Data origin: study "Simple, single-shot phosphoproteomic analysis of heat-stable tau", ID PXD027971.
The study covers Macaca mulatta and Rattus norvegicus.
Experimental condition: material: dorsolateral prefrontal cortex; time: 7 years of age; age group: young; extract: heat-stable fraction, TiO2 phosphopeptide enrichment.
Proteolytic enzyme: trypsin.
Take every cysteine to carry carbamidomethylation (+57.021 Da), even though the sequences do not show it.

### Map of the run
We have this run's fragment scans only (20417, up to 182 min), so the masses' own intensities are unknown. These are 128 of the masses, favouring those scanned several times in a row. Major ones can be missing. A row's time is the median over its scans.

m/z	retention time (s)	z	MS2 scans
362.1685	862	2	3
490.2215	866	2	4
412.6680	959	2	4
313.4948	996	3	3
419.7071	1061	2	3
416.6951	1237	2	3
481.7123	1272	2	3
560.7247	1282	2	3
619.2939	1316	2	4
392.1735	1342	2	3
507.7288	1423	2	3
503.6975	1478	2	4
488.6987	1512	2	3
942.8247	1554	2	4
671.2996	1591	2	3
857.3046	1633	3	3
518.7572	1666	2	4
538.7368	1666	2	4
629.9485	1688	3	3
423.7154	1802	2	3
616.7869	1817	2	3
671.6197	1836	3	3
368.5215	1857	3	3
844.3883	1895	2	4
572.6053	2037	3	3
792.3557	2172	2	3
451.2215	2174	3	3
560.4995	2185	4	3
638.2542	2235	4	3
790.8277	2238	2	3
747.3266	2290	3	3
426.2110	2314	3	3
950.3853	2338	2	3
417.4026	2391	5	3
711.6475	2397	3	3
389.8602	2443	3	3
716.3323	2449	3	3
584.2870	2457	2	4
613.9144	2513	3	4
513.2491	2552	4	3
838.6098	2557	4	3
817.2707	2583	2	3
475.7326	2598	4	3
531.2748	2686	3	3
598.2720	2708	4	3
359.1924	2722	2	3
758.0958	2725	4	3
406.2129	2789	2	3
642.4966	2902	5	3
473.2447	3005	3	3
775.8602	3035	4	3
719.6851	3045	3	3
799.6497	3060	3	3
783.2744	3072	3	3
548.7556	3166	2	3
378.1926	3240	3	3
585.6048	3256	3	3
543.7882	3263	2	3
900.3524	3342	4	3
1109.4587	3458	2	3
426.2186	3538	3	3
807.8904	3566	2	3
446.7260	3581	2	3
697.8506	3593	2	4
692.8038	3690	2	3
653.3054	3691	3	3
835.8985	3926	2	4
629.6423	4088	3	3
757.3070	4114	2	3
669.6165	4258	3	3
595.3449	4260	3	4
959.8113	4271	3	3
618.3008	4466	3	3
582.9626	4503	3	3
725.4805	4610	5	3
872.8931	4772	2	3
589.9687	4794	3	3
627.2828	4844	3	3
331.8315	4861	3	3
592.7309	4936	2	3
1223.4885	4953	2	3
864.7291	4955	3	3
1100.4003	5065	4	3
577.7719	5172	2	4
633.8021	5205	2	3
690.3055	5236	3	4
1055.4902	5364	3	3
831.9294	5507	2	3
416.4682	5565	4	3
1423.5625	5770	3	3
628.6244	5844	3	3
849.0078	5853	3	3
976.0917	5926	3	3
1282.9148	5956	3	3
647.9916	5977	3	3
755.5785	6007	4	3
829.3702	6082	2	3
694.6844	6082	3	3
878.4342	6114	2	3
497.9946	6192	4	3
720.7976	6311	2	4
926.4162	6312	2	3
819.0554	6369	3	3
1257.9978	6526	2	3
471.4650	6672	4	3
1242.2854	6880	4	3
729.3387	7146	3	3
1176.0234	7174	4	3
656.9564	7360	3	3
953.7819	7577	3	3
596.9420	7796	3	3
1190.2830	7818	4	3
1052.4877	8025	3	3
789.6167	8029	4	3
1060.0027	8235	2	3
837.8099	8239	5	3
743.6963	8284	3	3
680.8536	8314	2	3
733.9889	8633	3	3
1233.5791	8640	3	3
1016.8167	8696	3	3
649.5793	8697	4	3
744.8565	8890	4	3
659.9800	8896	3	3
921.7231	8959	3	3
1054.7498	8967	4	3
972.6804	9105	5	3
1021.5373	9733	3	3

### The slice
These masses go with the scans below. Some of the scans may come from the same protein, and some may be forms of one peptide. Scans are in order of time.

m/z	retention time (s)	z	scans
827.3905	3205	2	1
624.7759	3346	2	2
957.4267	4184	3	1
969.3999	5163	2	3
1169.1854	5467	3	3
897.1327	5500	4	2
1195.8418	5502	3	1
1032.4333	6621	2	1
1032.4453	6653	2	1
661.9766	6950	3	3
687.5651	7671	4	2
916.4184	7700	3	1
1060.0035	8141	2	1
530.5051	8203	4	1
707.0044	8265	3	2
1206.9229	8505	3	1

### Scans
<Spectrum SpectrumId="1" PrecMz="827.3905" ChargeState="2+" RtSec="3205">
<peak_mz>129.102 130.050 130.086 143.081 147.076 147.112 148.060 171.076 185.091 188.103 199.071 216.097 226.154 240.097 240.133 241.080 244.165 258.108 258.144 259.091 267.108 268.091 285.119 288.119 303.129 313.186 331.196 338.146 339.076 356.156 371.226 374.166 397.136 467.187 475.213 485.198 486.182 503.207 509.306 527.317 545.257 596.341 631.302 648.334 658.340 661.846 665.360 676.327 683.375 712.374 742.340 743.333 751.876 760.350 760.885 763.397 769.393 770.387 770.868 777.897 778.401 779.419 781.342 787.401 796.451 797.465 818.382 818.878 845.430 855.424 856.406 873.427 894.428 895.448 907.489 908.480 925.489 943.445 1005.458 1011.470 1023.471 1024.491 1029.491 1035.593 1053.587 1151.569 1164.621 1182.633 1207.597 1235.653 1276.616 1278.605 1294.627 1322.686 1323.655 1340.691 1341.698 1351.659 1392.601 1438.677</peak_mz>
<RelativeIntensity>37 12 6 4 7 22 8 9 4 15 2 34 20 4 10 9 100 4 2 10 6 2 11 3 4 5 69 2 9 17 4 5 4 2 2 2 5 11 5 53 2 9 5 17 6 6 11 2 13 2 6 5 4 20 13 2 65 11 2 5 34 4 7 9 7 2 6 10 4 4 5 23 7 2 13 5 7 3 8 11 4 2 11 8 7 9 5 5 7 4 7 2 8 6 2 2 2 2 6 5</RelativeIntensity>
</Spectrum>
What each peak is: y1 +K = 147.112, y2 +P = 244.165, y3 +S = 331.196, y5 +PV = 527.317, y7 +SS[+79.9663] = 781.342, y8 +L = 894.428, y9 +E = 1023.471, y10 +K = 1151.569, y12^2 +AE = 676.327, y13 +S = 1438.677, b2 +NT = 216.097, b3 +S = 303.129, b4 +A = 374.166, b5 +E = 503.207, b6 +K = 631.302, b7 +E = 760.350, b8 +L = 873.427, y1-18 = 129.102, y1-17 = 130.086, y2-18 = 226.154, y3-18 = 313.186, y5-18 = 509.306, y6-98 = 596.341, y7-98 = 683.375, y8-98 = 796.451, y9-98 = 925.489, y9-18 = 1005.458, y10-98 = 1053.587, y11-98 = 1182.633, y13-98 = 1340.691, b2-17 = 199.071, b3-18 = 285.119, b4-18 = 356.156, b5-18 = 485.198, b5-17 = 486.182, b7-18 = 742.340, b8-18 = 855.424, b8-17 = 856.406, b13-18 = 1392.601, a2 = 188.103, a5 = 475.213, a8 = 845.430, p-98^2 = 778.401, p-18^2 = 818.382, p-17^2 = 818.878, internal-SP = 185.091, internal-EK-18 = 240.133, internal-EK = 258.144, internal-SAE = 288.119, internal-KEL = 371.226, y13-98 iso1 = 1341.698
Assignment: NTSAEKELSS[+79.9663]PVSPK
Estimated probability: 98%
Protein: Microtubule associated protein 1A (EGK_17426, G7MX09)

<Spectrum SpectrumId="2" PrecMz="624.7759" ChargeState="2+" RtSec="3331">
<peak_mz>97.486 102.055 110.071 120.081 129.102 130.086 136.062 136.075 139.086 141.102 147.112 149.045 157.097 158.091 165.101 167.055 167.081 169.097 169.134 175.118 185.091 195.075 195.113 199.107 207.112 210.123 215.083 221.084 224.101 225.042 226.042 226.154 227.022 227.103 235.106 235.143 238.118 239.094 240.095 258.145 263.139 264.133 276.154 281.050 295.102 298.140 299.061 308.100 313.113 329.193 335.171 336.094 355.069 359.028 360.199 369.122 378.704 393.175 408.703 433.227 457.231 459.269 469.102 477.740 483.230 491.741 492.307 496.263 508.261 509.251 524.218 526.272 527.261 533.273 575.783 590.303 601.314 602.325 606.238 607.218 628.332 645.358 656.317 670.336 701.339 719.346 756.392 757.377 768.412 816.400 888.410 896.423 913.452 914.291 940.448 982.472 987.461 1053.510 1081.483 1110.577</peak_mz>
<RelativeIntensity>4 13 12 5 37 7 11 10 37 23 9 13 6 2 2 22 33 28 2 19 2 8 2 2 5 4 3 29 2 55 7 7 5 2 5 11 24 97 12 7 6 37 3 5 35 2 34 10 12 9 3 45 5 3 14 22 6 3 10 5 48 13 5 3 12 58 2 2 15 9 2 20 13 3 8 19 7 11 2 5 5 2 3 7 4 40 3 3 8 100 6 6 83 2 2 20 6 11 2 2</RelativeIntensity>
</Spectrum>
What each peak is: y1 +R = 175.118, y3 +GQ = 360.199, y4 +V = 459.269, y5 +M = 590.303, y6 +E = 719.346, y7 +P = 816.400, y7^2 = 408.703, y8 +P = 913.452, y8^2 = 457.231, b2 +PA = 169.097, b3 +S[+79.9663] = 336.094, y1-17 = 158.091, y6-18 = 701.339, y8-17 = 896.423, y9-98 = 982.472, y9-98^2 = 491.741, y10-98 = 1053.510, y10-98^2 = 527.261, b3-98 = 238.118, b4-98 = 335.171, a2 = 141.102, a3 = 308.100, p-98^2 = 575.783, internal-VG-28 = 129.102, internal-VG = 157.097, internal-PP = 195.113, internal-PE-28 = 199.107, internal-PE = 227.103, imm. E = 102.055
Assignment: PAS[+79.9663]PPEMVGQR
Estimated probability: 99%
Protein: Microtubule associated protein 1A (EGK_17426, G7MX09)

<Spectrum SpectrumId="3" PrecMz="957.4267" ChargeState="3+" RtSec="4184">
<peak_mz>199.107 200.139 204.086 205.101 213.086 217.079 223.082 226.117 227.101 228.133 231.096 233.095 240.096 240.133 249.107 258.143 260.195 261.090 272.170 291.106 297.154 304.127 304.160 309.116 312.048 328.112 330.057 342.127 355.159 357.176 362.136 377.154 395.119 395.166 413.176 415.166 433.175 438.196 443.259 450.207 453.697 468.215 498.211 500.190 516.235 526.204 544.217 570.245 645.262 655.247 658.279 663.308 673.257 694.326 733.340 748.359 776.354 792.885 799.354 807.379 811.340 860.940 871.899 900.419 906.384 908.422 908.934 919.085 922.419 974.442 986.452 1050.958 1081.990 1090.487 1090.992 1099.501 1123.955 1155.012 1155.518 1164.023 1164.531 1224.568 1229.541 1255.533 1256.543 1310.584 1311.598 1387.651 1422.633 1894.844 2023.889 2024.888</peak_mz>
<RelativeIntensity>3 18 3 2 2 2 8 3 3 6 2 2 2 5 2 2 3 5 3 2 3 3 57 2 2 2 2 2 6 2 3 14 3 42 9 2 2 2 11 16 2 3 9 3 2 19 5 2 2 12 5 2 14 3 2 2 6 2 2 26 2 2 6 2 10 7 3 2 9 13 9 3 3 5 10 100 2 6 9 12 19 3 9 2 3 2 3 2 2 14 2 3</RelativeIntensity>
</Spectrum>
What each peak is: y2 +ER = 304.160, y4 +PD = 516.235, y6 +PY = 776.354, y8 +PT = 974.442, y11 +QRE = 1387.651, y11^2 = 694.326, y13^2 +PE = 807.379, y14^2 +E = 871.899, y15^2 +T = 922.419, y16^2 +Q = 986.452, y18^2 +PE = 1099.501, y19^2 +E = 1164.023, y20^2 +M = 1229.541, b4 = 413.176, b5 +M = 544.217, b6 +E = 673.257, y18-18^2 = 1090.487, y18-17^2 = 1090.992, y19-18^2 = 1155.012, y19-17^2 = 1155.518, b2-18 = 223.082, b4-18 = 395.166, b5-18 = 526.204, b6-18 = 655.247, a6 = 645.262, internal-PT = 199.107, internal-TM-28 = 205.101, internal-PD = 213.086, internal-EP = 227.101, internal-TE = 231.096, internal-TM = 233.095, internal-ME = 261.090, internal-PDE = 342.127, internal-PEQ = 355.159, internal-TME = 362.136, internal-ATME = 433.175, y19^2 iso1 = 1164.531
Assignment: SH[+15.9949]ATMEPEQTEPEQREPTPYPDER
Estimated probability: 98%
Protein: Microtubule associated protein 1A (EGK_17426, G7MX09)

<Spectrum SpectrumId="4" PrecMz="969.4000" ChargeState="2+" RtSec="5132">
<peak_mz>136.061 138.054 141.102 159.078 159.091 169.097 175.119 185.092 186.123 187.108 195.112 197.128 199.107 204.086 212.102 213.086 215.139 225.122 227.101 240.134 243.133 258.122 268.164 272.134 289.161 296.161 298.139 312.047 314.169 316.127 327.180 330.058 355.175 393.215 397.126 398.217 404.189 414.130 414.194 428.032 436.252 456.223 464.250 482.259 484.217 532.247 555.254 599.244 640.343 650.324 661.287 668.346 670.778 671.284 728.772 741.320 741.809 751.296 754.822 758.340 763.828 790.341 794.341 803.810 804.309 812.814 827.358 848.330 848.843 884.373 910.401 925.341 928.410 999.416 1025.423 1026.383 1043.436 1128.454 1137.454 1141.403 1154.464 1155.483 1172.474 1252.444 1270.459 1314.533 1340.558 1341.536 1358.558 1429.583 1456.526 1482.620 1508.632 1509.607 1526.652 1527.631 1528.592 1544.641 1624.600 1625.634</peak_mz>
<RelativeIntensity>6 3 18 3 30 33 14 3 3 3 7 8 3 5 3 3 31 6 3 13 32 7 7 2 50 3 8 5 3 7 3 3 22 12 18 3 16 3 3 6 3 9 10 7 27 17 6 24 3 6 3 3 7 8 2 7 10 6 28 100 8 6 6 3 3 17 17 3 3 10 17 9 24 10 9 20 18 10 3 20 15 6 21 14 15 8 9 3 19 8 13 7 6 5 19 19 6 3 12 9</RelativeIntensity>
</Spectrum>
What each peak is: y1 +R = 175.119, y2 +N = 289.161, y3 +D = 404.189, y4 +Q = 532.247, y5 +E = 661.287, y6 +P = 758.340, y7 +S[+79.9663] = 925.341, y8 +T = 1026.383, y9 +D = 1141.403, y10 +E = 1270.459, y11 +W = 1456.526, y11^2 = 728.772, y13 +PA = 1624.600, y13^2 = 812.814, y14^2 +A = 848.330, b2 +EL = 243.133, b3 +A = 314.169, b5 +PA = 482.259, b6 +W = 668.346, y2-17 = 272.134, y6-17 = 741.320, y7-98 = 827.358, y8-98 = 928.410, y9-98 = 1043.436, y10-98 = 1172.474, y10-18 = 1252.444, y11-98 = 1358.558, y12-98 = 1429.583, y13-98 = 1526.652, y13-98^2 = 763.828, y13-18^2 = 803.810, y13-17^2 = 804.309, b2-18 = 225.122, b3-18 = 296.161, b4-18 = 393.215, b5-18 = 464.250, b6-18 = 650.324, a2 = 215.139, a6 = 640.343, internal-AP-28 = 141.102, internal-AP = 169.097, internal-PE-28 = 199.107, internal-PE = 227.101, internal-APA = 240.134, internal-AW = 258.122, internal-WE = 316.127, internal-PAW = 355.175, internal-PAWE = 484.217, internal-PAWED = 599.244, imm. W = 159.091
Assignment: ELAPAWEDTS[+79.9663]PEQDNR
Estimated probability: 99%
Protein: Microtubule associated protein 1A (EGK_17426, G7MX09)

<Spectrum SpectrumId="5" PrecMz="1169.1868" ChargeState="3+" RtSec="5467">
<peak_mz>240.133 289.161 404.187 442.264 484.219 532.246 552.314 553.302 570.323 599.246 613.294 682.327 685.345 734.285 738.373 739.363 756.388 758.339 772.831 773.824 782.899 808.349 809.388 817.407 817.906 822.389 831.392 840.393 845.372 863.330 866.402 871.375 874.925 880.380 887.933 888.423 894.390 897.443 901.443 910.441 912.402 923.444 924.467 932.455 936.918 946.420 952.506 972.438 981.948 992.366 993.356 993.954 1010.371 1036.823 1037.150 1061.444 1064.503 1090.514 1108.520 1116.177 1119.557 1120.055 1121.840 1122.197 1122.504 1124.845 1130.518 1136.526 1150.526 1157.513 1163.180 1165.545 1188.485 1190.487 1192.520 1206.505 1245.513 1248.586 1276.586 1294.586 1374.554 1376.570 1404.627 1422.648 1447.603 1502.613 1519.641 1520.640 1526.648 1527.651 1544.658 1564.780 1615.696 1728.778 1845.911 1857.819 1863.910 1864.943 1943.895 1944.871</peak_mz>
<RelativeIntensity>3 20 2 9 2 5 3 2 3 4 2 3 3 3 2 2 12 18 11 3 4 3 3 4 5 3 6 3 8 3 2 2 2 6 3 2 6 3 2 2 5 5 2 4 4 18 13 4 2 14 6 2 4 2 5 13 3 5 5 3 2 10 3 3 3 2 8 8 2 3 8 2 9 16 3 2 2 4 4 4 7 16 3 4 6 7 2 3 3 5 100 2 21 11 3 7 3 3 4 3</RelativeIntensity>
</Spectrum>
Relative to scan 4, the neutral mass is about 1567.75 Da heavier. Recurring here: that scan's y2, y3, y4 and y6.
What each peak is: y2 +NR = 289.161, y3 +D = 404.187, y4 +Q = 532.246, y6 +PE = 758.339, y7 +S = 845.372, y8 +T = 946.420, y9 +D = 1061.444, y10 +E = 1190.487, y11 +W = 1376.570, y12 +A = 1447.603, y13 +P = 1544.658, y13^2 = 772.831, y14 +A = 1615.696, y14^2 = 808.349, y15 +L = 1728.778, y16 +E = 1857.819, y20^2 = 1150.526, y22^2 +PV = 1248.586, y27^3 = 1036.823, b8 = 1010.371, b10 +PV = 1206.505, y13-18 = 1526.648, b6-18 = 734.285, b7-18 = 863.330, b8-98 = 912.402, b8-18 = 992.366, b8-17 = 993.356, b10-98 = 1108.520, b10-18 = 1188.485, b11-98 = 1165.545, b11-18 = 1245.513, b12-98 = 1294.586, b12-18 = 1374.554, b13-98 = 1422.648, b13-18 = 1502.613, b15-98^2 = 840.393, b15-18^2 = 880.380, b16-18^2 = 936.918, b17-98 = 1863.910, b17-98^2 = 932.455, b17-18^2 = 972.438, p-98^3 = 1136.526, p-18^3 = 1163.180, internal-APA = 240.133, internal-KELA = 442.264, internal-PAWE = 484.219, internal-PAWED = 599.246, internal-PTREE = 613.294, y27^3 iso1 = 1037.150, y13-18 iso1 = 1527.651
Assignment: ETS[+79.9663]PTREEPVGEQKELAPAWEDTSPEQDNR
Estimated probability: 75%
Alternatives: ET[+79.9663]SPTREEPVGEQKELAPAWEDTSPEQDNR (prob. 15%); ETSPT[+79.9663]REEPVGEQKELAPAWEDTSPEQDNR (prob. 5%)
Localization is not certain.
Protein: Microtubule associated protein 1A (EGK_17426, G7MX09)

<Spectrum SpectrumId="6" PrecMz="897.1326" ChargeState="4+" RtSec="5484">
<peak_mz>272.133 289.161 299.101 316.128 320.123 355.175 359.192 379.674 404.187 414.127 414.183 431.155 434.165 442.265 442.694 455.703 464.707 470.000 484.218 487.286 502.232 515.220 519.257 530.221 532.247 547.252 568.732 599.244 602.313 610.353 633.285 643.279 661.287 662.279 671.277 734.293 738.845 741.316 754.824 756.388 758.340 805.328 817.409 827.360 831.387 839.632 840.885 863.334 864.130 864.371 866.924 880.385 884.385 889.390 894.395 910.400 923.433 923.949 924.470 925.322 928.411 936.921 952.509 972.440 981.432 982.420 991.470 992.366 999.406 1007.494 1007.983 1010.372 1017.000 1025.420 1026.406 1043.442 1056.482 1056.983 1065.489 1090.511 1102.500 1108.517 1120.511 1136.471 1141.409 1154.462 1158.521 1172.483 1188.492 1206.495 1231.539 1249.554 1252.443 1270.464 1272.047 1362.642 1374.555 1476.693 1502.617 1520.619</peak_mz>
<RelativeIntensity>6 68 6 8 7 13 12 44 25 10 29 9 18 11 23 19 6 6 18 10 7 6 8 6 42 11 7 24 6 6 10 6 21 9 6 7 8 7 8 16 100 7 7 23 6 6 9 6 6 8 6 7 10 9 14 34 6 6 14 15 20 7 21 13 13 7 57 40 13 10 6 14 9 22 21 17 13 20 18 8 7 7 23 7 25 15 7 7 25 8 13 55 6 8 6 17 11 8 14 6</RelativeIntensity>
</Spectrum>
Compared with scan 4, this peptide measures about 1647.72 Da heavier. Recurring here: that scan's y2, y3, y4, y5, y6, y9 and y10.
What each peak is: y2 +NR = 289.161, y3 +D = 404.187, y4 +Q = 532.247, y5 +E = 661.287, y6 +P = 758.340, y6^2 = 379.674, y9 +DTS[+79.9663] = 1141.409, y10 +E = 1270.464, b8 = 1010.372, b10 +PV = 1206.495, b13 +GEQ = 1520.619, b15^2 +KE = 889.390, b17^2 +LA = 981.432, b19^2 +PA = 1065.489, b20^2 +W = 1158.521, y2-17 = 272.133, y4-17 = 515.220, y5-18 = 643.279, y6-17 = 741.316, y7-98 = 827.360, y7-98^2 = 414.183, y8-98 = 928.411, y8-98^2 = 464.707, y9-98 = 1043.442, y10-98 = 1172.483, y10-18 = 1252.443, y21-17^2 = 1231.539, b6-18 = 734.293, b7-18 = 863.334, b8-18 = 992.366, b10-98 = 1108.517, b10-18 = 1188.492, b12-18 = 1374.555, b13-18 = 1502.617, b15-18^2 = 880.385, b16-18^2 = 936.921, b17-18^2 = 972.440, b19-18^2 = 1056.482, b19-17^2 = 1056.983, b22-17^2 = 1272.047, internal-WE = 316.128, internal-PAW = 355.175, internal-WED = 431.155, internal-KELA = 442.265, internal-PAWE = 484.218, internal-PAWED = 599.244
Assignment: ETS[+79.9663]PTREEPVGEQKELAPAWEDTS[+79.9663]PEQDNR
Estimated probability: 80%
Alternatives: ET[+79.9663]SPTREEPVGEQKELAPAWEDTS[+79.9663]PEQDNR (prob. 10%); ETSPT[+79.9663]REEPVGEQKELAPAWEDTS[+79.9663]PEQDNR (prob. 10%)
Localization is not certain.
Protein: Microtubule associated protein 1A (EGK_17426, G7MX09)

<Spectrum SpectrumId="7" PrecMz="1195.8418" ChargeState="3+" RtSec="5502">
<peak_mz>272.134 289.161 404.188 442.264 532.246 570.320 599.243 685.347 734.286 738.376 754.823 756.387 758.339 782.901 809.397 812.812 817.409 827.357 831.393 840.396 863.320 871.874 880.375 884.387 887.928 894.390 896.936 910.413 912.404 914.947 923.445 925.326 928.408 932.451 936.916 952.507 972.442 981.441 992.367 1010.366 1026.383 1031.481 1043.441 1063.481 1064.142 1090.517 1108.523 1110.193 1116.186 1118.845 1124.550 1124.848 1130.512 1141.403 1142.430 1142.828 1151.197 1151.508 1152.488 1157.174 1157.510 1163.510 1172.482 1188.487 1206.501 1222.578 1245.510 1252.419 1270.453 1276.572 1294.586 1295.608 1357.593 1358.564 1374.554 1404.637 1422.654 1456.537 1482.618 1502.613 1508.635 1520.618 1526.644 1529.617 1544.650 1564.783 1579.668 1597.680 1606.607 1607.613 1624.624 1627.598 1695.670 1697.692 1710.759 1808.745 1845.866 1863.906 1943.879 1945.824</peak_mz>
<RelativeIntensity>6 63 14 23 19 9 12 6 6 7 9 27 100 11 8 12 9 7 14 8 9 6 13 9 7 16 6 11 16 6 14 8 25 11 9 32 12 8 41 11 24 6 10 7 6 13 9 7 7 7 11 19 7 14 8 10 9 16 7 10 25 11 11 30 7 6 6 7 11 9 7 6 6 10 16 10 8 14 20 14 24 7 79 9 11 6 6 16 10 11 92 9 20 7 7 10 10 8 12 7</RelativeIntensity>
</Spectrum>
Compared with scan 4, this peptide measures about 1647.72 Da heavier. The peaks in common include that scan's y6, y7, y8, y9, y10, y11, y13 and y13^2.
What each peak is: y2 +NR = 289.161, y3 +D = 404.188, y4 +Q = 532.246, y6 +PE = 758.339, y7 +S[+79.9663] = 925.326, y8 +T = 1026.383, y9 +D = 1141.403, y10 +E = 1270.453, y11 +W = 1456.537, y13 +PA = 1624.624, y13^2 = 812.812, y14 +A = 1695.670, y15 +L = 1808.745, b8 = 1010.366, b10 +PV = 1206.501, b13 +GEQ = 1520.618, b17^2 = 981.441, y2-17 = 272.134, y7-98 = 827.357, y8-98 = 928.408, y9-98 = 1043.441, y10-98 = 1172.482, y11-98 = 1358.564, y13-98 = 1526.644, y13-18 = 1606.607, y13-17 = 1607.613, y14-98 = 1597.680, y15-98 = 1710.759, b6-18 = 734.286, b7-18 = 863.320, b8-98 = 912.404, b8-18 = 992.367, b10-98 = 1108.523, b10-18 = 1188.487, b11-18 = 1245.510, b12-98 = 1294.586, b12-18 = 1374.554, b13-98 = 1422.654, b13-18 = 1502.613, b15-98^2 = 840.396, b15-18^2 = 880.375, b16-98^2 = 896.936, b16-18^2 = 936.916, b17-98 = 1863.906, b17-18 = 1943.879, b17-98^2 = 932.451, b17-18^2 = 972.442, b29-17^2 = 1697.692, internal-KELA = 442.264, internal-PAWED = 599.243
Assignment: ETS[+79.9663]PTREEPVGEQKELAPAWEDTS[+79.9663]PEQDNR
Estimated probability: 75%
Alternatives: ET[+79.9663]SPTREEPVGEQKELAPAWEDTS[+79.9663]PEQDNR (prob. 15%); ETSPT[+79.9663]REEPVGEQKELAPAWEDTS[+79.9663]PEQDNR (prob. 5%)
Localization is not certain.
Protein: Microtubule associated protein 1A (EGK_17426, G7MX09)

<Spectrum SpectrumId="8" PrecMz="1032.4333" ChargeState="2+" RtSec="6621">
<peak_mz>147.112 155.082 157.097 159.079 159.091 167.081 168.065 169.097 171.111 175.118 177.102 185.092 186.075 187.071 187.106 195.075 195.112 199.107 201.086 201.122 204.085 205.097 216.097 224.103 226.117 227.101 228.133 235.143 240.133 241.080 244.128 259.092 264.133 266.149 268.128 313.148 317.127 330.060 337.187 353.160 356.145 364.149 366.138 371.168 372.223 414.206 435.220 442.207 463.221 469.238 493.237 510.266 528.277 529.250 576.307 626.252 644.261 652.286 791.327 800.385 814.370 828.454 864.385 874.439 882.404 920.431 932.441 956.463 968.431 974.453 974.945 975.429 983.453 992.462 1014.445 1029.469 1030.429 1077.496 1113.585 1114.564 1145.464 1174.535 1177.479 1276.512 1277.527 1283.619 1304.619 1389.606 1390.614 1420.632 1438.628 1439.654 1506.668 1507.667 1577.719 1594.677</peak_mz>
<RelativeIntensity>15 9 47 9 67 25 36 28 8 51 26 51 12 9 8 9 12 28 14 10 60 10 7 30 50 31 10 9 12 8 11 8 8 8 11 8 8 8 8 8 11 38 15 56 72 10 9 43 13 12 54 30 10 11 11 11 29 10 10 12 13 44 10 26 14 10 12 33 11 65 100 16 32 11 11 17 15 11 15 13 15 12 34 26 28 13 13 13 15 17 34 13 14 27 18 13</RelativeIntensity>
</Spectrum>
What each peak is: y1 +K = 147.112, y3 +PQ = 372.223, y5 +SS[+79.9663] = 626.252, y8 +FQE = 1030.429, y9 +D = 1145.464, y11 +FK = 1420.632, b2 +SP = 185.092, b3 +W = 371.168, b4 +A = 442.207, b5 +S = 529.250, b6 +D = 644.261, b7 +F = 791.327, b12 = 1438.628, y5-98 = 528.277, y8-98 = 932.441, b2-18 = 167.081, b3-18 = 353.160, b13-18 = 1507.667, b14-98 = 1594.677, a2 = 157.097, p-98^2 = 983.453, imm. W = 159.091
Assignment: SPWASDFKDFQESS[+79.9663]PQK
Estimated probability: 75%
Alternatives: SPWASDFKDFQES[+79.9663]SPQK (prob. 15%)
Localization is not certain.
Protein: Microtubule associated protein 1A (EGK_17426, G7MX09)

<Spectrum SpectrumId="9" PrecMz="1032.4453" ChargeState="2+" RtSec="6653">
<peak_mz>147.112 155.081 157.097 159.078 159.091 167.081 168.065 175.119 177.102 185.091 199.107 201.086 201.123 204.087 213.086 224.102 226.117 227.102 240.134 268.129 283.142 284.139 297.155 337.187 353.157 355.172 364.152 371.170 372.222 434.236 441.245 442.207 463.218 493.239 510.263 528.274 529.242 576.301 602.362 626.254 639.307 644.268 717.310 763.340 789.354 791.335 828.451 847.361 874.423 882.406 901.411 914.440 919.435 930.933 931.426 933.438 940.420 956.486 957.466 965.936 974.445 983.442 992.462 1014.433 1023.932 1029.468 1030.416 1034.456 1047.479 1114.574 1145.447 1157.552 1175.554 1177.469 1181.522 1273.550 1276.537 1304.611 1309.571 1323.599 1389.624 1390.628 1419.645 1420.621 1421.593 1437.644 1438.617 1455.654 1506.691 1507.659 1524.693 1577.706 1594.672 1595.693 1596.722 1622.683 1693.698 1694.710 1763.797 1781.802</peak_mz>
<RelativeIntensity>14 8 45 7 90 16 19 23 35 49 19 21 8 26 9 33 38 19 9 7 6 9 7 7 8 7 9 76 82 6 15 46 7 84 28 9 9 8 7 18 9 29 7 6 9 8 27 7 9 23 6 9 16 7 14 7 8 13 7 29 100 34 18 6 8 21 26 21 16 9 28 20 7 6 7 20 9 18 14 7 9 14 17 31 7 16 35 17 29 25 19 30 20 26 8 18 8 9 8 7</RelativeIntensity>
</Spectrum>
What each peak is: y1 +K = 147.112, y3 +PQ = 372.222, y5 +SS[+79.9663] = 626.254, y8 +FQE = 1030.416, y9 +D = 1145.447, y10 +K = 1273.550, y11 +F = 1420.621, y13 +SD = 1622.683, y14 +A = 1693.698, y14^2 = 847.361, b2 +SP = 185.091, b3 +W = 371.170, b4 +A = 442.207, b5 +S = 529.242, b6 +D = 644.268, b7 +F = 791.335, b8 +K = 919.435, b9 +D = 1034.456, b10 +F = 1181.522, b11 +Q = 1309.571, b12 +E = 1438.617, b13^2 +S = 763.340, y4-98 = 441.245, y5-98 = 528.274, y9-98 = 1047.479, y10-98 = 1175.554, y12-98 = 1437.644, y13-98 = 1524.693, y15-98 = 1781.802, b2-18 = 167.081, b3-18 = 353.157, b8-18 = 901.411, b12-17 = 1421.593, b13-18 = 1507.659, b14-98 = 1594.672, a2 = 157.097, p-98^2 = 983.442, p-17^2 = 1023.932, internal-PQ = 226.117, internal-PW = 284.139, imm. W = 159.091, y14 iso1 = 1694.710
Assignment: SPWASDFKDFQESS[+79.9663]PQK
Estimated probability: 95%
Protein: Microtubule associated protein 1A (EGK_17426, G7MX09)

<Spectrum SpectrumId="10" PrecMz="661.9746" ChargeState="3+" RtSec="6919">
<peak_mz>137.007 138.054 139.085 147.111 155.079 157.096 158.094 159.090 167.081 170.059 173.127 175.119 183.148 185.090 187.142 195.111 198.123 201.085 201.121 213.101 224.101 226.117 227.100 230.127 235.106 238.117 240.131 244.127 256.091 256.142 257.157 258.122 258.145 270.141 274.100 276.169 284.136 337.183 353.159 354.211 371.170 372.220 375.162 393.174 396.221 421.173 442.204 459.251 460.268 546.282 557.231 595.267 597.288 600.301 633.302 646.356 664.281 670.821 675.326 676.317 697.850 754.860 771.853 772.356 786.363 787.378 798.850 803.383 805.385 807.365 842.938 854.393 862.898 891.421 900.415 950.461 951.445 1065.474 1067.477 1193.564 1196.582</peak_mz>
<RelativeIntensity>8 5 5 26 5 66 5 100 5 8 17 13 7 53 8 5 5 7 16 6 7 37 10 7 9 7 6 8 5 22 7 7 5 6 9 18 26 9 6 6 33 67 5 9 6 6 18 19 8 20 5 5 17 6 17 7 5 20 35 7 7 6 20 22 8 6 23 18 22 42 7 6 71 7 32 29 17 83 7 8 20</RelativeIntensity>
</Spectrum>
Against scan 9, the neutral mass is about 79.97 Da lighter. Recurring here: scan 9's b2, b3, b4, y1 and y3. Moved by the same mass, divided by the ion's charge: that scan's y5 to 546.282, y9 to 1065.474, y10 to 1193.564, y14^2 to 807.365.
What each peak is: y1 +K = 147.111, y3 +PQ = 372.220, y4 +S = 459.251, y4^2 = 230.127, y5 +S = 546.282, y6 +E = 675.326, y7 +Q = 803.383, y9 +DF = 1065.474, y10 +K = 1193.564, y10^2 = 597.288, y11^2 +F = 670.821, y13^2 +SD = 771.853, y14^2 +A = 807.365, y15^2 +W = 900.415, b2 +SP = 185.090, b3 +W = 371.170, b4 +A = 442.204, y2-18 = 257.157, y2-17 = 258.145, y3-18 = 354.211, y14-17^2 = 798.850, b2-18 = 167.081, b3-18 = 353.159, a2 = 157.096, internal-PQ-28 = 198.123, internal-PQ = 226.117, internal-KD = 244.127, internal-ASD-18 = 256.091, internal-PW-28 = 256.142, internal-WA = 258.122, internal-ASD = 274.100, internal-FK = 276.169, internal-PW = 284.136, internal-PWASD = 557.231, imm. W = 159.090, y13^2 iso1 = 772.356
Assignment: SPWASDFKDFQESSPQK
Estimated probability: 99%
Protein: Microtubule associated protein 1A (EGK_17426, G7MX09)

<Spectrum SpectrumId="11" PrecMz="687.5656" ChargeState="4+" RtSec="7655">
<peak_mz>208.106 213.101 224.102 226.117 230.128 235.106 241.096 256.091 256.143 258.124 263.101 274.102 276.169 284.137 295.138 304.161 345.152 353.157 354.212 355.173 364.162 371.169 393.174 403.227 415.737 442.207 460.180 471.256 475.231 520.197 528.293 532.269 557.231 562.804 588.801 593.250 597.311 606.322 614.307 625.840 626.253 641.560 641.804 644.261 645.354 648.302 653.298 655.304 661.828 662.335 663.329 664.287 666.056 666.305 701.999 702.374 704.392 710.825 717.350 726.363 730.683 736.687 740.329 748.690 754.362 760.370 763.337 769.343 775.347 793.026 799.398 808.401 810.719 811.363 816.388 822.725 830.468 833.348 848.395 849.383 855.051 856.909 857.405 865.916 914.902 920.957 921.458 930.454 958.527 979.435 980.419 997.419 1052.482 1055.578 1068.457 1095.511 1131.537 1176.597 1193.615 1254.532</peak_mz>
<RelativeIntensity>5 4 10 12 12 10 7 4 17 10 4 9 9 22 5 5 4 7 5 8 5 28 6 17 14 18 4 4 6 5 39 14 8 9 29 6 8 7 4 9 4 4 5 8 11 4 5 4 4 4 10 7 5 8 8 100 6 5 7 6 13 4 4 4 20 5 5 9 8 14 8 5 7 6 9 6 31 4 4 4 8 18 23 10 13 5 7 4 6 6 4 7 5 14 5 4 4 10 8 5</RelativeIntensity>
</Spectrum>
Against scan 9, the neutral mass is about 683.36 Da heavier. The peaks in common include scan 9's b3, b4, b6 and b13^2. Shifted by that mass: that scan's y1 to 830.468 (y7 here), y3 to 1055.578 (y9 here).
What each peak is: y2 +ER = 304.161, y3 +V = 403.227, y4 +E = 532.269, y5 +L = 645.354, y6 +G = 702.374, y7 +K = 830.468, y7^2 = 415.737, y8 +Q = 958.527, y9 +P = 1055.578, y9^2 = 528.293, y15^2 = 914.902, y17^2 +FK = 1052.482, y17^3 = 701.999, y18^3 +D = 740.329, y19^3 +S = 769.343, y20^3 +A = 793.026, y21^3 +W = 855.051, b3 +SPW = 371.169, b4 +A = 442.207, b6 +SD = 644.261, b13^2 = 763.337, y4-17^2 = 258.124, y8-17^2 = 471.256, y10-98^2 = 562.804, y11-98^2 = 606.322, y12-18^2 = 710.825, y13-17^2 = 775.347, y14-98^2 = 808.401, y14-18^2 = 848.395, y15-98^2 = 865.916, b3-18 = 353.157, b6-18 = 626.253, internal-PQ = 226.117, internal-DF-28 = 235.106, internal-ASD-18 = 256.091, internal-PW-28 = 256.143, internal-DF = 263.101, internal-ASD = 274.102, internal-FK = 276.169, internal-PW = 284.137, internal-WAS = 345.152, internal-PQK = 354.212, internal-PWA = 355.173, internal-WASD = 460.180, internal-DFQE = 520.197, internal-PWASD = 557.231
Assignment: SPWASDFKDFQESS[+79.9663]PQKGLEVER
Estimated probability: 95%
Protein: Microtubule associated protein 1A (EGK_17426, G7MX09)

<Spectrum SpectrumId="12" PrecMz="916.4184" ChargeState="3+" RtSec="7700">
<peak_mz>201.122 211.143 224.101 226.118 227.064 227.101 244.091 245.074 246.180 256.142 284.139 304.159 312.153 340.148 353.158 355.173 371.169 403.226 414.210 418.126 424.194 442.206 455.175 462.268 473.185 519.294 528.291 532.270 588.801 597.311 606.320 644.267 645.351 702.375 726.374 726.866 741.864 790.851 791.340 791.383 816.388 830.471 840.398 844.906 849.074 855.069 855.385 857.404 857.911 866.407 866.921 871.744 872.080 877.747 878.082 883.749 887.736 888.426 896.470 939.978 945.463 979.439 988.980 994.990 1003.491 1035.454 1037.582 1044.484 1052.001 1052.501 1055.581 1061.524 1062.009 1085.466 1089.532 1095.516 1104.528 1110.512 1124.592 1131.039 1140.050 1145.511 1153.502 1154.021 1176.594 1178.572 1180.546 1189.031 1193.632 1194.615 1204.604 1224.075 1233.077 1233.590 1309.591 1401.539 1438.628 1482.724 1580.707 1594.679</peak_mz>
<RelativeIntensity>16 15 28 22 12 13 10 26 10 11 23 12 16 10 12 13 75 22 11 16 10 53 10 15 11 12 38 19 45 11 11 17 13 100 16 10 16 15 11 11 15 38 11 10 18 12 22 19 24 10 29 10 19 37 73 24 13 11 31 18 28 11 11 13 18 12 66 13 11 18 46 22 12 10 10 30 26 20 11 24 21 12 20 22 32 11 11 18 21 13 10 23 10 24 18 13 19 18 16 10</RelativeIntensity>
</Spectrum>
Same neutral mass as scan 11, in a different charge state. Shared peaks include that scan's y3, y4, y5, y6, y7, y9, y9^2 and y17^2.
What each peak is: y2 +ER = 304.159, y3 +V = 403.226, y4 +E = 532.270, y5 +L = 645.351, y6 +G = 702.375, y7 +K = 830.471, y9 +PQ = 1055.581, y9^2 = 528.291, y14^2 = 857.404, y17^2 +FKD = 1052.501, y19^2 +SD = 1153.502, y20^2 +A = 1189.031, b3 +SPW = 371.169, b4 +A = 442.206, b6 +SD = 644.267, b7 +F = 791.340, b11 = 1309.591, b12 +E = 1438.628, y9-18 = 1037.582, y9-18^2 = 519.294, y10-98 = 1124.592, y11-98^2 = 606.320, y17-98^2 = 1003.491, y19-98^2 = 1104.528, y20-98^2 = 1140.050, y20-17^2 = 1180.546, y21-98^2 = 1233.077, b3-18 = 353.158, b4-18 = 424.194, b14-98 = 1594.679, a4 = 414.210, p-98^3 = 883.749, internal-PWA = 355.173, y14^2 iso1 = 857.911
Assignment: SPWASDFKDFQESS[+79.9663]PQKGLEVER
Estimated probability: 90%
Alternatives: SPWASDFKDFQES[+79.9663]SPQKGLEVER (prob. 5%)
Localization is not certain.
Protein: Microtubule associated protein 1A (EGK_17426, G7MX09)

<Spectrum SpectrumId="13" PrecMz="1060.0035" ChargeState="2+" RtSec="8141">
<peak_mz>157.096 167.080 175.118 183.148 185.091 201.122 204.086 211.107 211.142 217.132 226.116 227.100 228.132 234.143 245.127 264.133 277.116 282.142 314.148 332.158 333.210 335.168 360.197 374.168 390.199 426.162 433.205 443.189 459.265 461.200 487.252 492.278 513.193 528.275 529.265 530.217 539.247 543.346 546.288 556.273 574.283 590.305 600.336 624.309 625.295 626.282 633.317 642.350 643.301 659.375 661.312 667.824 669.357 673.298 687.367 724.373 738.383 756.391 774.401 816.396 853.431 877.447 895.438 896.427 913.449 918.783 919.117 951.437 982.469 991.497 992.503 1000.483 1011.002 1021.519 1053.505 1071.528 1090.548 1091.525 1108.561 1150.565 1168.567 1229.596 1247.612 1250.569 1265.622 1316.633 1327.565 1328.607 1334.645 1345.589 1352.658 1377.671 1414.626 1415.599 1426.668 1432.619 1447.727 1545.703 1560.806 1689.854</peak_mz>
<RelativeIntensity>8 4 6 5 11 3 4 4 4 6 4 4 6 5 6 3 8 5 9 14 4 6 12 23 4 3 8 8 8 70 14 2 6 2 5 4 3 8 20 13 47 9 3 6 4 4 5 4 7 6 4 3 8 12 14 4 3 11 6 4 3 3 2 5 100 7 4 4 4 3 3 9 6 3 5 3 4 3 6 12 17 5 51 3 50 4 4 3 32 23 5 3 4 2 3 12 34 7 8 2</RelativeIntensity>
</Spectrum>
Compared with scan 2, this peptide measures about 870.46 Da heavier. The peaks in common include scan 2's y1, y3, y4, y5, y7 and y8.
What each peak is: y1 +R = 175.118, y3 +GQ = 360.197, y4 +V = 459.265, y5 +M = 590.305, y7 +PE = 816.396, y8 +P = 913.449, y12 = 1345.589, y12^2 = 673.298, y13 +S = 1432.619, y14 +I = 1545.703, b2 +SP = 185.091, b3 +F = 332.158, b4 +E = 461.200, b5 +I = 574.283, b6 +I = 687.367, b7 +S = 774.401, y8-18 = 895.438, y8-17 = 896.427, y9-98 = 982.469, y10-98 = 1053.505, y11-98 = 1150.565, y12-98 = 1247.612, y12-98^2 = 624.309, y13-98 = 1334.645, y13-17 = 1415.599, y13-98^2 = 667.824, y14-98 = 1447.727, y14-98^2 = 724.373, y15-98 = 1560.806, y16-98 = 1689.854, b2-18 = 167.080, b3-18 = 314.148, b4-18 = 443.189, b5-18 = 556.273, b6-18 = 669.357, b7-18 = 756.391, b10-18 = 1021.519, b11-98 = 1108.561, a2 = 157.096, a4 = 433.205, a5 = 546.288, a6 = 659.375, p-98^2 = 1011.002, internal-IS = 201.122, internal-PF-28 = 217.132, internal-PE = 227.100, internal-PF = 245.127, internal-SPP-18 = 264.133, internal-FE = 277.116, internal-SPP = 282.142, internal-PFE = 374.168, internal-FEI = 390.199, internal-PFEI = 487.252, internal-PFEII = 600.336
Assignment: SPFEIISPPAS[+79.9663]PPEMVGQR
Estimated probability: 95%
Protein: Microtubule associated protein 1A (EGK_17426, G7MX09)

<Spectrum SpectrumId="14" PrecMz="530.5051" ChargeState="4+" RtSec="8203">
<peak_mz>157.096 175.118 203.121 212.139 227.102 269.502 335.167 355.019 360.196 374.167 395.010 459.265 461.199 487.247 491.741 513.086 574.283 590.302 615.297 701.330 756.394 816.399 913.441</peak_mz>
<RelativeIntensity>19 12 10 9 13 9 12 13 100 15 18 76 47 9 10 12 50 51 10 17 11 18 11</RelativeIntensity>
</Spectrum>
The same neutral mass as scan 13, at another charge. The peaks in common include scan 13's b4, b5, y1, y3, y4, y5, y7 and y8.
What each peak is: y1 +R = 175.118, y3 +GQ = 360.196, y4 +V = 459.265, y5 +M = 590.302, y7 +PE = 816.399, y8 +P = 913.441, b4 = 461.199, b5 +I = 574.283, y6-18 = 701.330, y9-98^2 = 491.741, b7-18 = 756.394, a2 = 157.096, internal-PE = 227.102, internal-PFE = 374.167
Assignment: SPFEIISPPAS[+79.9663]PPEMVGQR
Estimated probability: 65%
Alternatives: SPFEIIS[+79.9663]PPASPPEMVGQR (prob. 35%)
Localization is not certain.
Protein: Microtubule associated protein 1A (EGK_17426, G7MX09)

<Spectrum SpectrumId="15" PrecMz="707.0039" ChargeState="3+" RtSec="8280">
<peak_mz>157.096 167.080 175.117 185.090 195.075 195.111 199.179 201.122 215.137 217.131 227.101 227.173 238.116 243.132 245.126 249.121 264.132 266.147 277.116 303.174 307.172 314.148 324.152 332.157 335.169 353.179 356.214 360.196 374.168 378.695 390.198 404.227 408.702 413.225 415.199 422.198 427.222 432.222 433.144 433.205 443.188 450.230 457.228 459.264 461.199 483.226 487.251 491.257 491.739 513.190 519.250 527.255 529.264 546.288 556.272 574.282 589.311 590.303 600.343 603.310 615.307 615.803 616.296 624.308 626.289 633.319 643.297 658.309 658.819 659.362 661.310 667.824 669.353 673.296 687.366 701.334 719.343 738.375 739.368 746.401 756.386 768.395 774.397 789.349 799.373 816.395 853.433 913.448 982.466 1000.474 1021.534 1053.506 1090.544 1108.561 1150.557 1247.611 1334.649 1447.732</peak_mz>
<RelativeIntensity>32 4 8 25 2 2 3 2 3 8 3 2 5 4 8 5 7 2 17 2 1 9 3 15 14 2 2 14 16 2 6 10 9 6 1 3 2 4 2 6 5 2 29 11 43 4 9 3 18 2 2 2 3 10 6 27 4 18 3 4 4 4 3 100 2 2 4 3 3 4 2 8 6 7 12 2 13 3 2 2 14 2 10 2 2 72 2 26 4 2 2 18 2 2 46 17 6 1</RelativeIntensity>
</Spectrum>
The same neutral mass as scan 13, in a different charge state, but 2 min later. The peaks in common include scan 13's b7, y1, y3, y4, y5, y7, y8 and y12^2.
What each peak is: y1 +R = 175.117, y2 +Q = 303.174, y3 +G = 360.196, y4 +V = 459.264, y5 +M = 590.303, y6 +E = 719.343, y7 +P = 816.395, y7^2 = 408.702, y8 +P = 913.448, y8^2 = 457.228, y12^2 = 673.296, b2 +SP = 185.090, b3 +F = 332.157, b4 +E = 461.199, b5 +I = 574.282, b6 +I = 687.366, b7 +S = 774.397, y7-17 = 799.373, y9-98 = 982.466, y9-98^2 = 491.739, y10-98 = 1053.506, y10-98^2 = 527.255, y11-98 = 1150.557, y12-98 = 1247.611, y12-98^2 = 624.308, y13-98 = 1334.649, y13-98^2 = 667.824, y14-98 = 1447.732, b2-18 = 167.080, b3-18 = 314.148, b4-18 = 443.188, b5-18 = 556.272, b6-18 = 669.353, b7-18 = 756.386, b8-18 = 853.433, b10-18 = 1021.534, b11-98 = 1108.561, a2 = 157.096, a4 = 433.205, a5 = 546.288, a7 = 746.401, internal-PP = 195.111, internal-II-28 = 199.179, internal-IS = 201.122, internal-EI-28 = 215.137, internal-PF-28 = 217.131, internal-PE = 227.101, internal-II = 227.173, internal-EI = 243.132, internal-PF = 245.126, internal-FE-28 = 249.121, internal-PPA = 266.147, internal-FE = 277.116, internal-PPE = 324.152, internal-SPPA = 353.179, internal-EII = 356.214, internal-PFE = 374.168, internal-FEI = 390.198, internal-PPAS[+79.9663] = 433.144, internal-PFEI = 487.251
Assignment: SPFEIISPPAS[+79.9663]PPEMVGQR
Estimated probability: 99%
Protein: Microtubule associated protein 1A (EGK_17426, G7MX09)

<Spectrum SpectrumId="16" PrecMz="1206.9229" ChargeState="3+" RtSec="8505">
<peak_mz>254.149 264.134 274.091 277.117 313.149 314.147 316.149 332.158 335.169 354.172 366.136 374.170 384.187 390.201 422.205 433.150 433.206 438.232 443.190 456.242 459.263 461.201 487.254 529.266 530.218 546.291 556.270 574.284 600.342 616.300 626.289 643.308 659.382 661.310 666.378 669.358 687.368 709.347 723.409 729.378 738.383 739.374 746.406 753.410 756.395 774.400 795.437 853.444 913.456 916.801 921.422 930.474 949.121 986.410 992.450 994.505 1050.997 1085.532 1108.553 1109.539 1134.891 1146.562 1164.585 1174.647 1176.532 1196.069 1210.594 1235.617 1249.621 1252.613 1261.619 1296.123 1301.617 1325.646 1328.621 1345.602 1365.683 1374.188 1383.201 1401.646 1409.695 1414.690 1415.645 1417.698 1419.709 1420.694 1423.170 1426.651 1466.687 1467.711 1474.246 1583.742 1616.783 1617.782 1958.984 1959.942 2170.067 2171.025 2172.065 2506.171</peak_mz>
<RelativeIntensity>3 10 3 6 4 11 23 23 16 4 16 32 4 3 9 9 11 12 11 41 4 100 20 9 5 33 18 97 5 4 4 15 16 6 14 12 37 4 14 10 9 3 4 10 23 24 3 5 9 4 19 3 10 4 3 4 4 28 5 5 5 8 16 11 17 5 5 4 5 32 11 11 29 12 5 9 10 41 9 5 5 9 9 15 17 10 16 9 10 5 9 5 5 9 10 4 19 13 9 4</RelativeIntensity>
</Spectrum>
Against scan 13, the neutral mass is about 1499.75 Da heavier. Recurring here: that scan's b3, b4, b5, b6 and b7. Moved by the same mass, divided by the ion's charge: scan 13's y12^2 to 1423.170 (y27^2 here).
What each peak is: y4 = 456.242, y6 +PI = 666.378, y7 +S = 753.410, y11 = 1164.585, y12 +A = 1235.617, y14 +PS = 1419.709, y18^2 = 930.474, y27^2 = 1423.170, y28^2 +S = 1466.687, b3 +SPF = 332.158, b4 +E = 461.201, b5 +I = 574.284, b6 +I = 687.368, b7 +S = 774.400, b19^2 = 1050.997, y4-18 = 438.232, y11-18 = 1146.562, y27-98^2 = 1374.188, y28-98^2 = 1417.698, y29-98^2 = 1474.246, b3-18 = 314.147, b4-18 = 443.190, b5-18 = 556.270, b6-18 = 669.358, b7-18 = 756.395, b8-18 = 853.444, b11-98 = 1108.553, b25-18^2 = 1296.123, a4 = 433.206, a5 = 546.291, a7 = 746.406, internal-FE = 277.117, internal-SAPG = 313.149, internal-APGQ = 354.172, internal-PFE = 374.170, internal-FEI = 390.201, internal-PFEI = 487.254
Assignment: SPFEIISPPAS[+79.9663]PPEMVGQRVPSAPGQESPIPDPK
Estimated probability: 85%
Alternatives: another sequence or form (prob. 15%)
Protein: Microtubule associated protein 1A (EGK_17426, G7MX09)

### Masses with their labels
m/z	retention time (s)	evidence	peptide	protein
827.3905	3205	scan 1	NTSAEKELSS[+79.9663]PVSPK	Microtubule associated protein 1A (G7MX09)
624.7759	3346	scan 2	PAS[+79.9663]PPEMVGQR	Microtubule associated protein 1A (G7MX09)
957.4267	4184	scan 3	SH[+15.9949]ATMEPEQTEPEQREPTPYPDER	Microtubule associated protein 1A (G7MX09)
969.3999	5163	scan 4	ELAPAWEDTS[+79.9663]PEQDNR	Microtubule associated protein 1A (G7MX09)
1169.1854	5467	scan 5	ETS[+79.9663]PTREEPVGEQKELAPAWEDTSPEQDNR (site uncertain)	Microtubule associated protein 1A (G7MX09)
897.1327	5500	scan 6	ETS[+79.9663]PTREEPVGEQKELAPAWEDTS[+79.9663]PEQDNR (site uncertain)	Microtubule associated protein 1A (G7MX09)
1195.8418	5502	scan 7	ETS[+79.9663]PTREEPVGEQKELAPAWEDTS[+79.9663]PEQDNR (site uncertain)	Microtubule associated protein 1A (G7MX09)
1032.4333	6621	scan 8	SPWASDFKDFQESS[+79.9663]PQK (site uncertain)	Microtubule associated protein 1A (G7MX09)
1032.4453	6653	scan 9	SPWASDFKDFQESS[+79.9663]PQK	Microtubule associated protein 1A (G7MX09)
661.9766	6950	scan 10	SPWASDFKDFQESSPQK	Microtubule associated protein 1A (G7MX09)
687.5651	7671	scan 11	SPWASDFKDFQESS[+79.9663]PQKGLEVER	Microtubule associated protein 1A (G7MX09)
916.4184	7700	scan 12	SPWASDFKDFQESS[+79.9663]PQKGLEVER (site uncertain)	Microtubule associated protein 1A (G7MX09)
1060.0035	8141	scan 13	SPFEIISPPAS[+79.9663]PPEMVGQR	Microtubule associated protein 1A (G7MX09)
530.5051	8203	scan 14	SPFEIISPPAS[+79.9663]PPEMVGQR (site uncertain)	Microtubule associated protein 1A (G7MX09)
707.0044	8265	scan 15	SPFEIISPPAS[+79.9663]PPEMVGQR	Microtubule associated protein 1A (G7MX09)
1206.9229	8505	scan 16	SPFEIISPPAS[+79.9663]PPEMVGQRVPSAPGQESPIPDPK	Microtubule associated protein 1A (G7MX09)

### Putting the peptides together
- Scans 1, 2, 3, 4, 5, 6, 7, 8, 9, 10, 11, 12, 13, 14, 15 and 16: 9 peptides of Microtubule associated protein 1A (EGK_17426, G7MX09). These scans cover residues 1933-1962, 2030-2052, 2072-2105, 2221-2244 and 2291-2305 of its 2992 residues.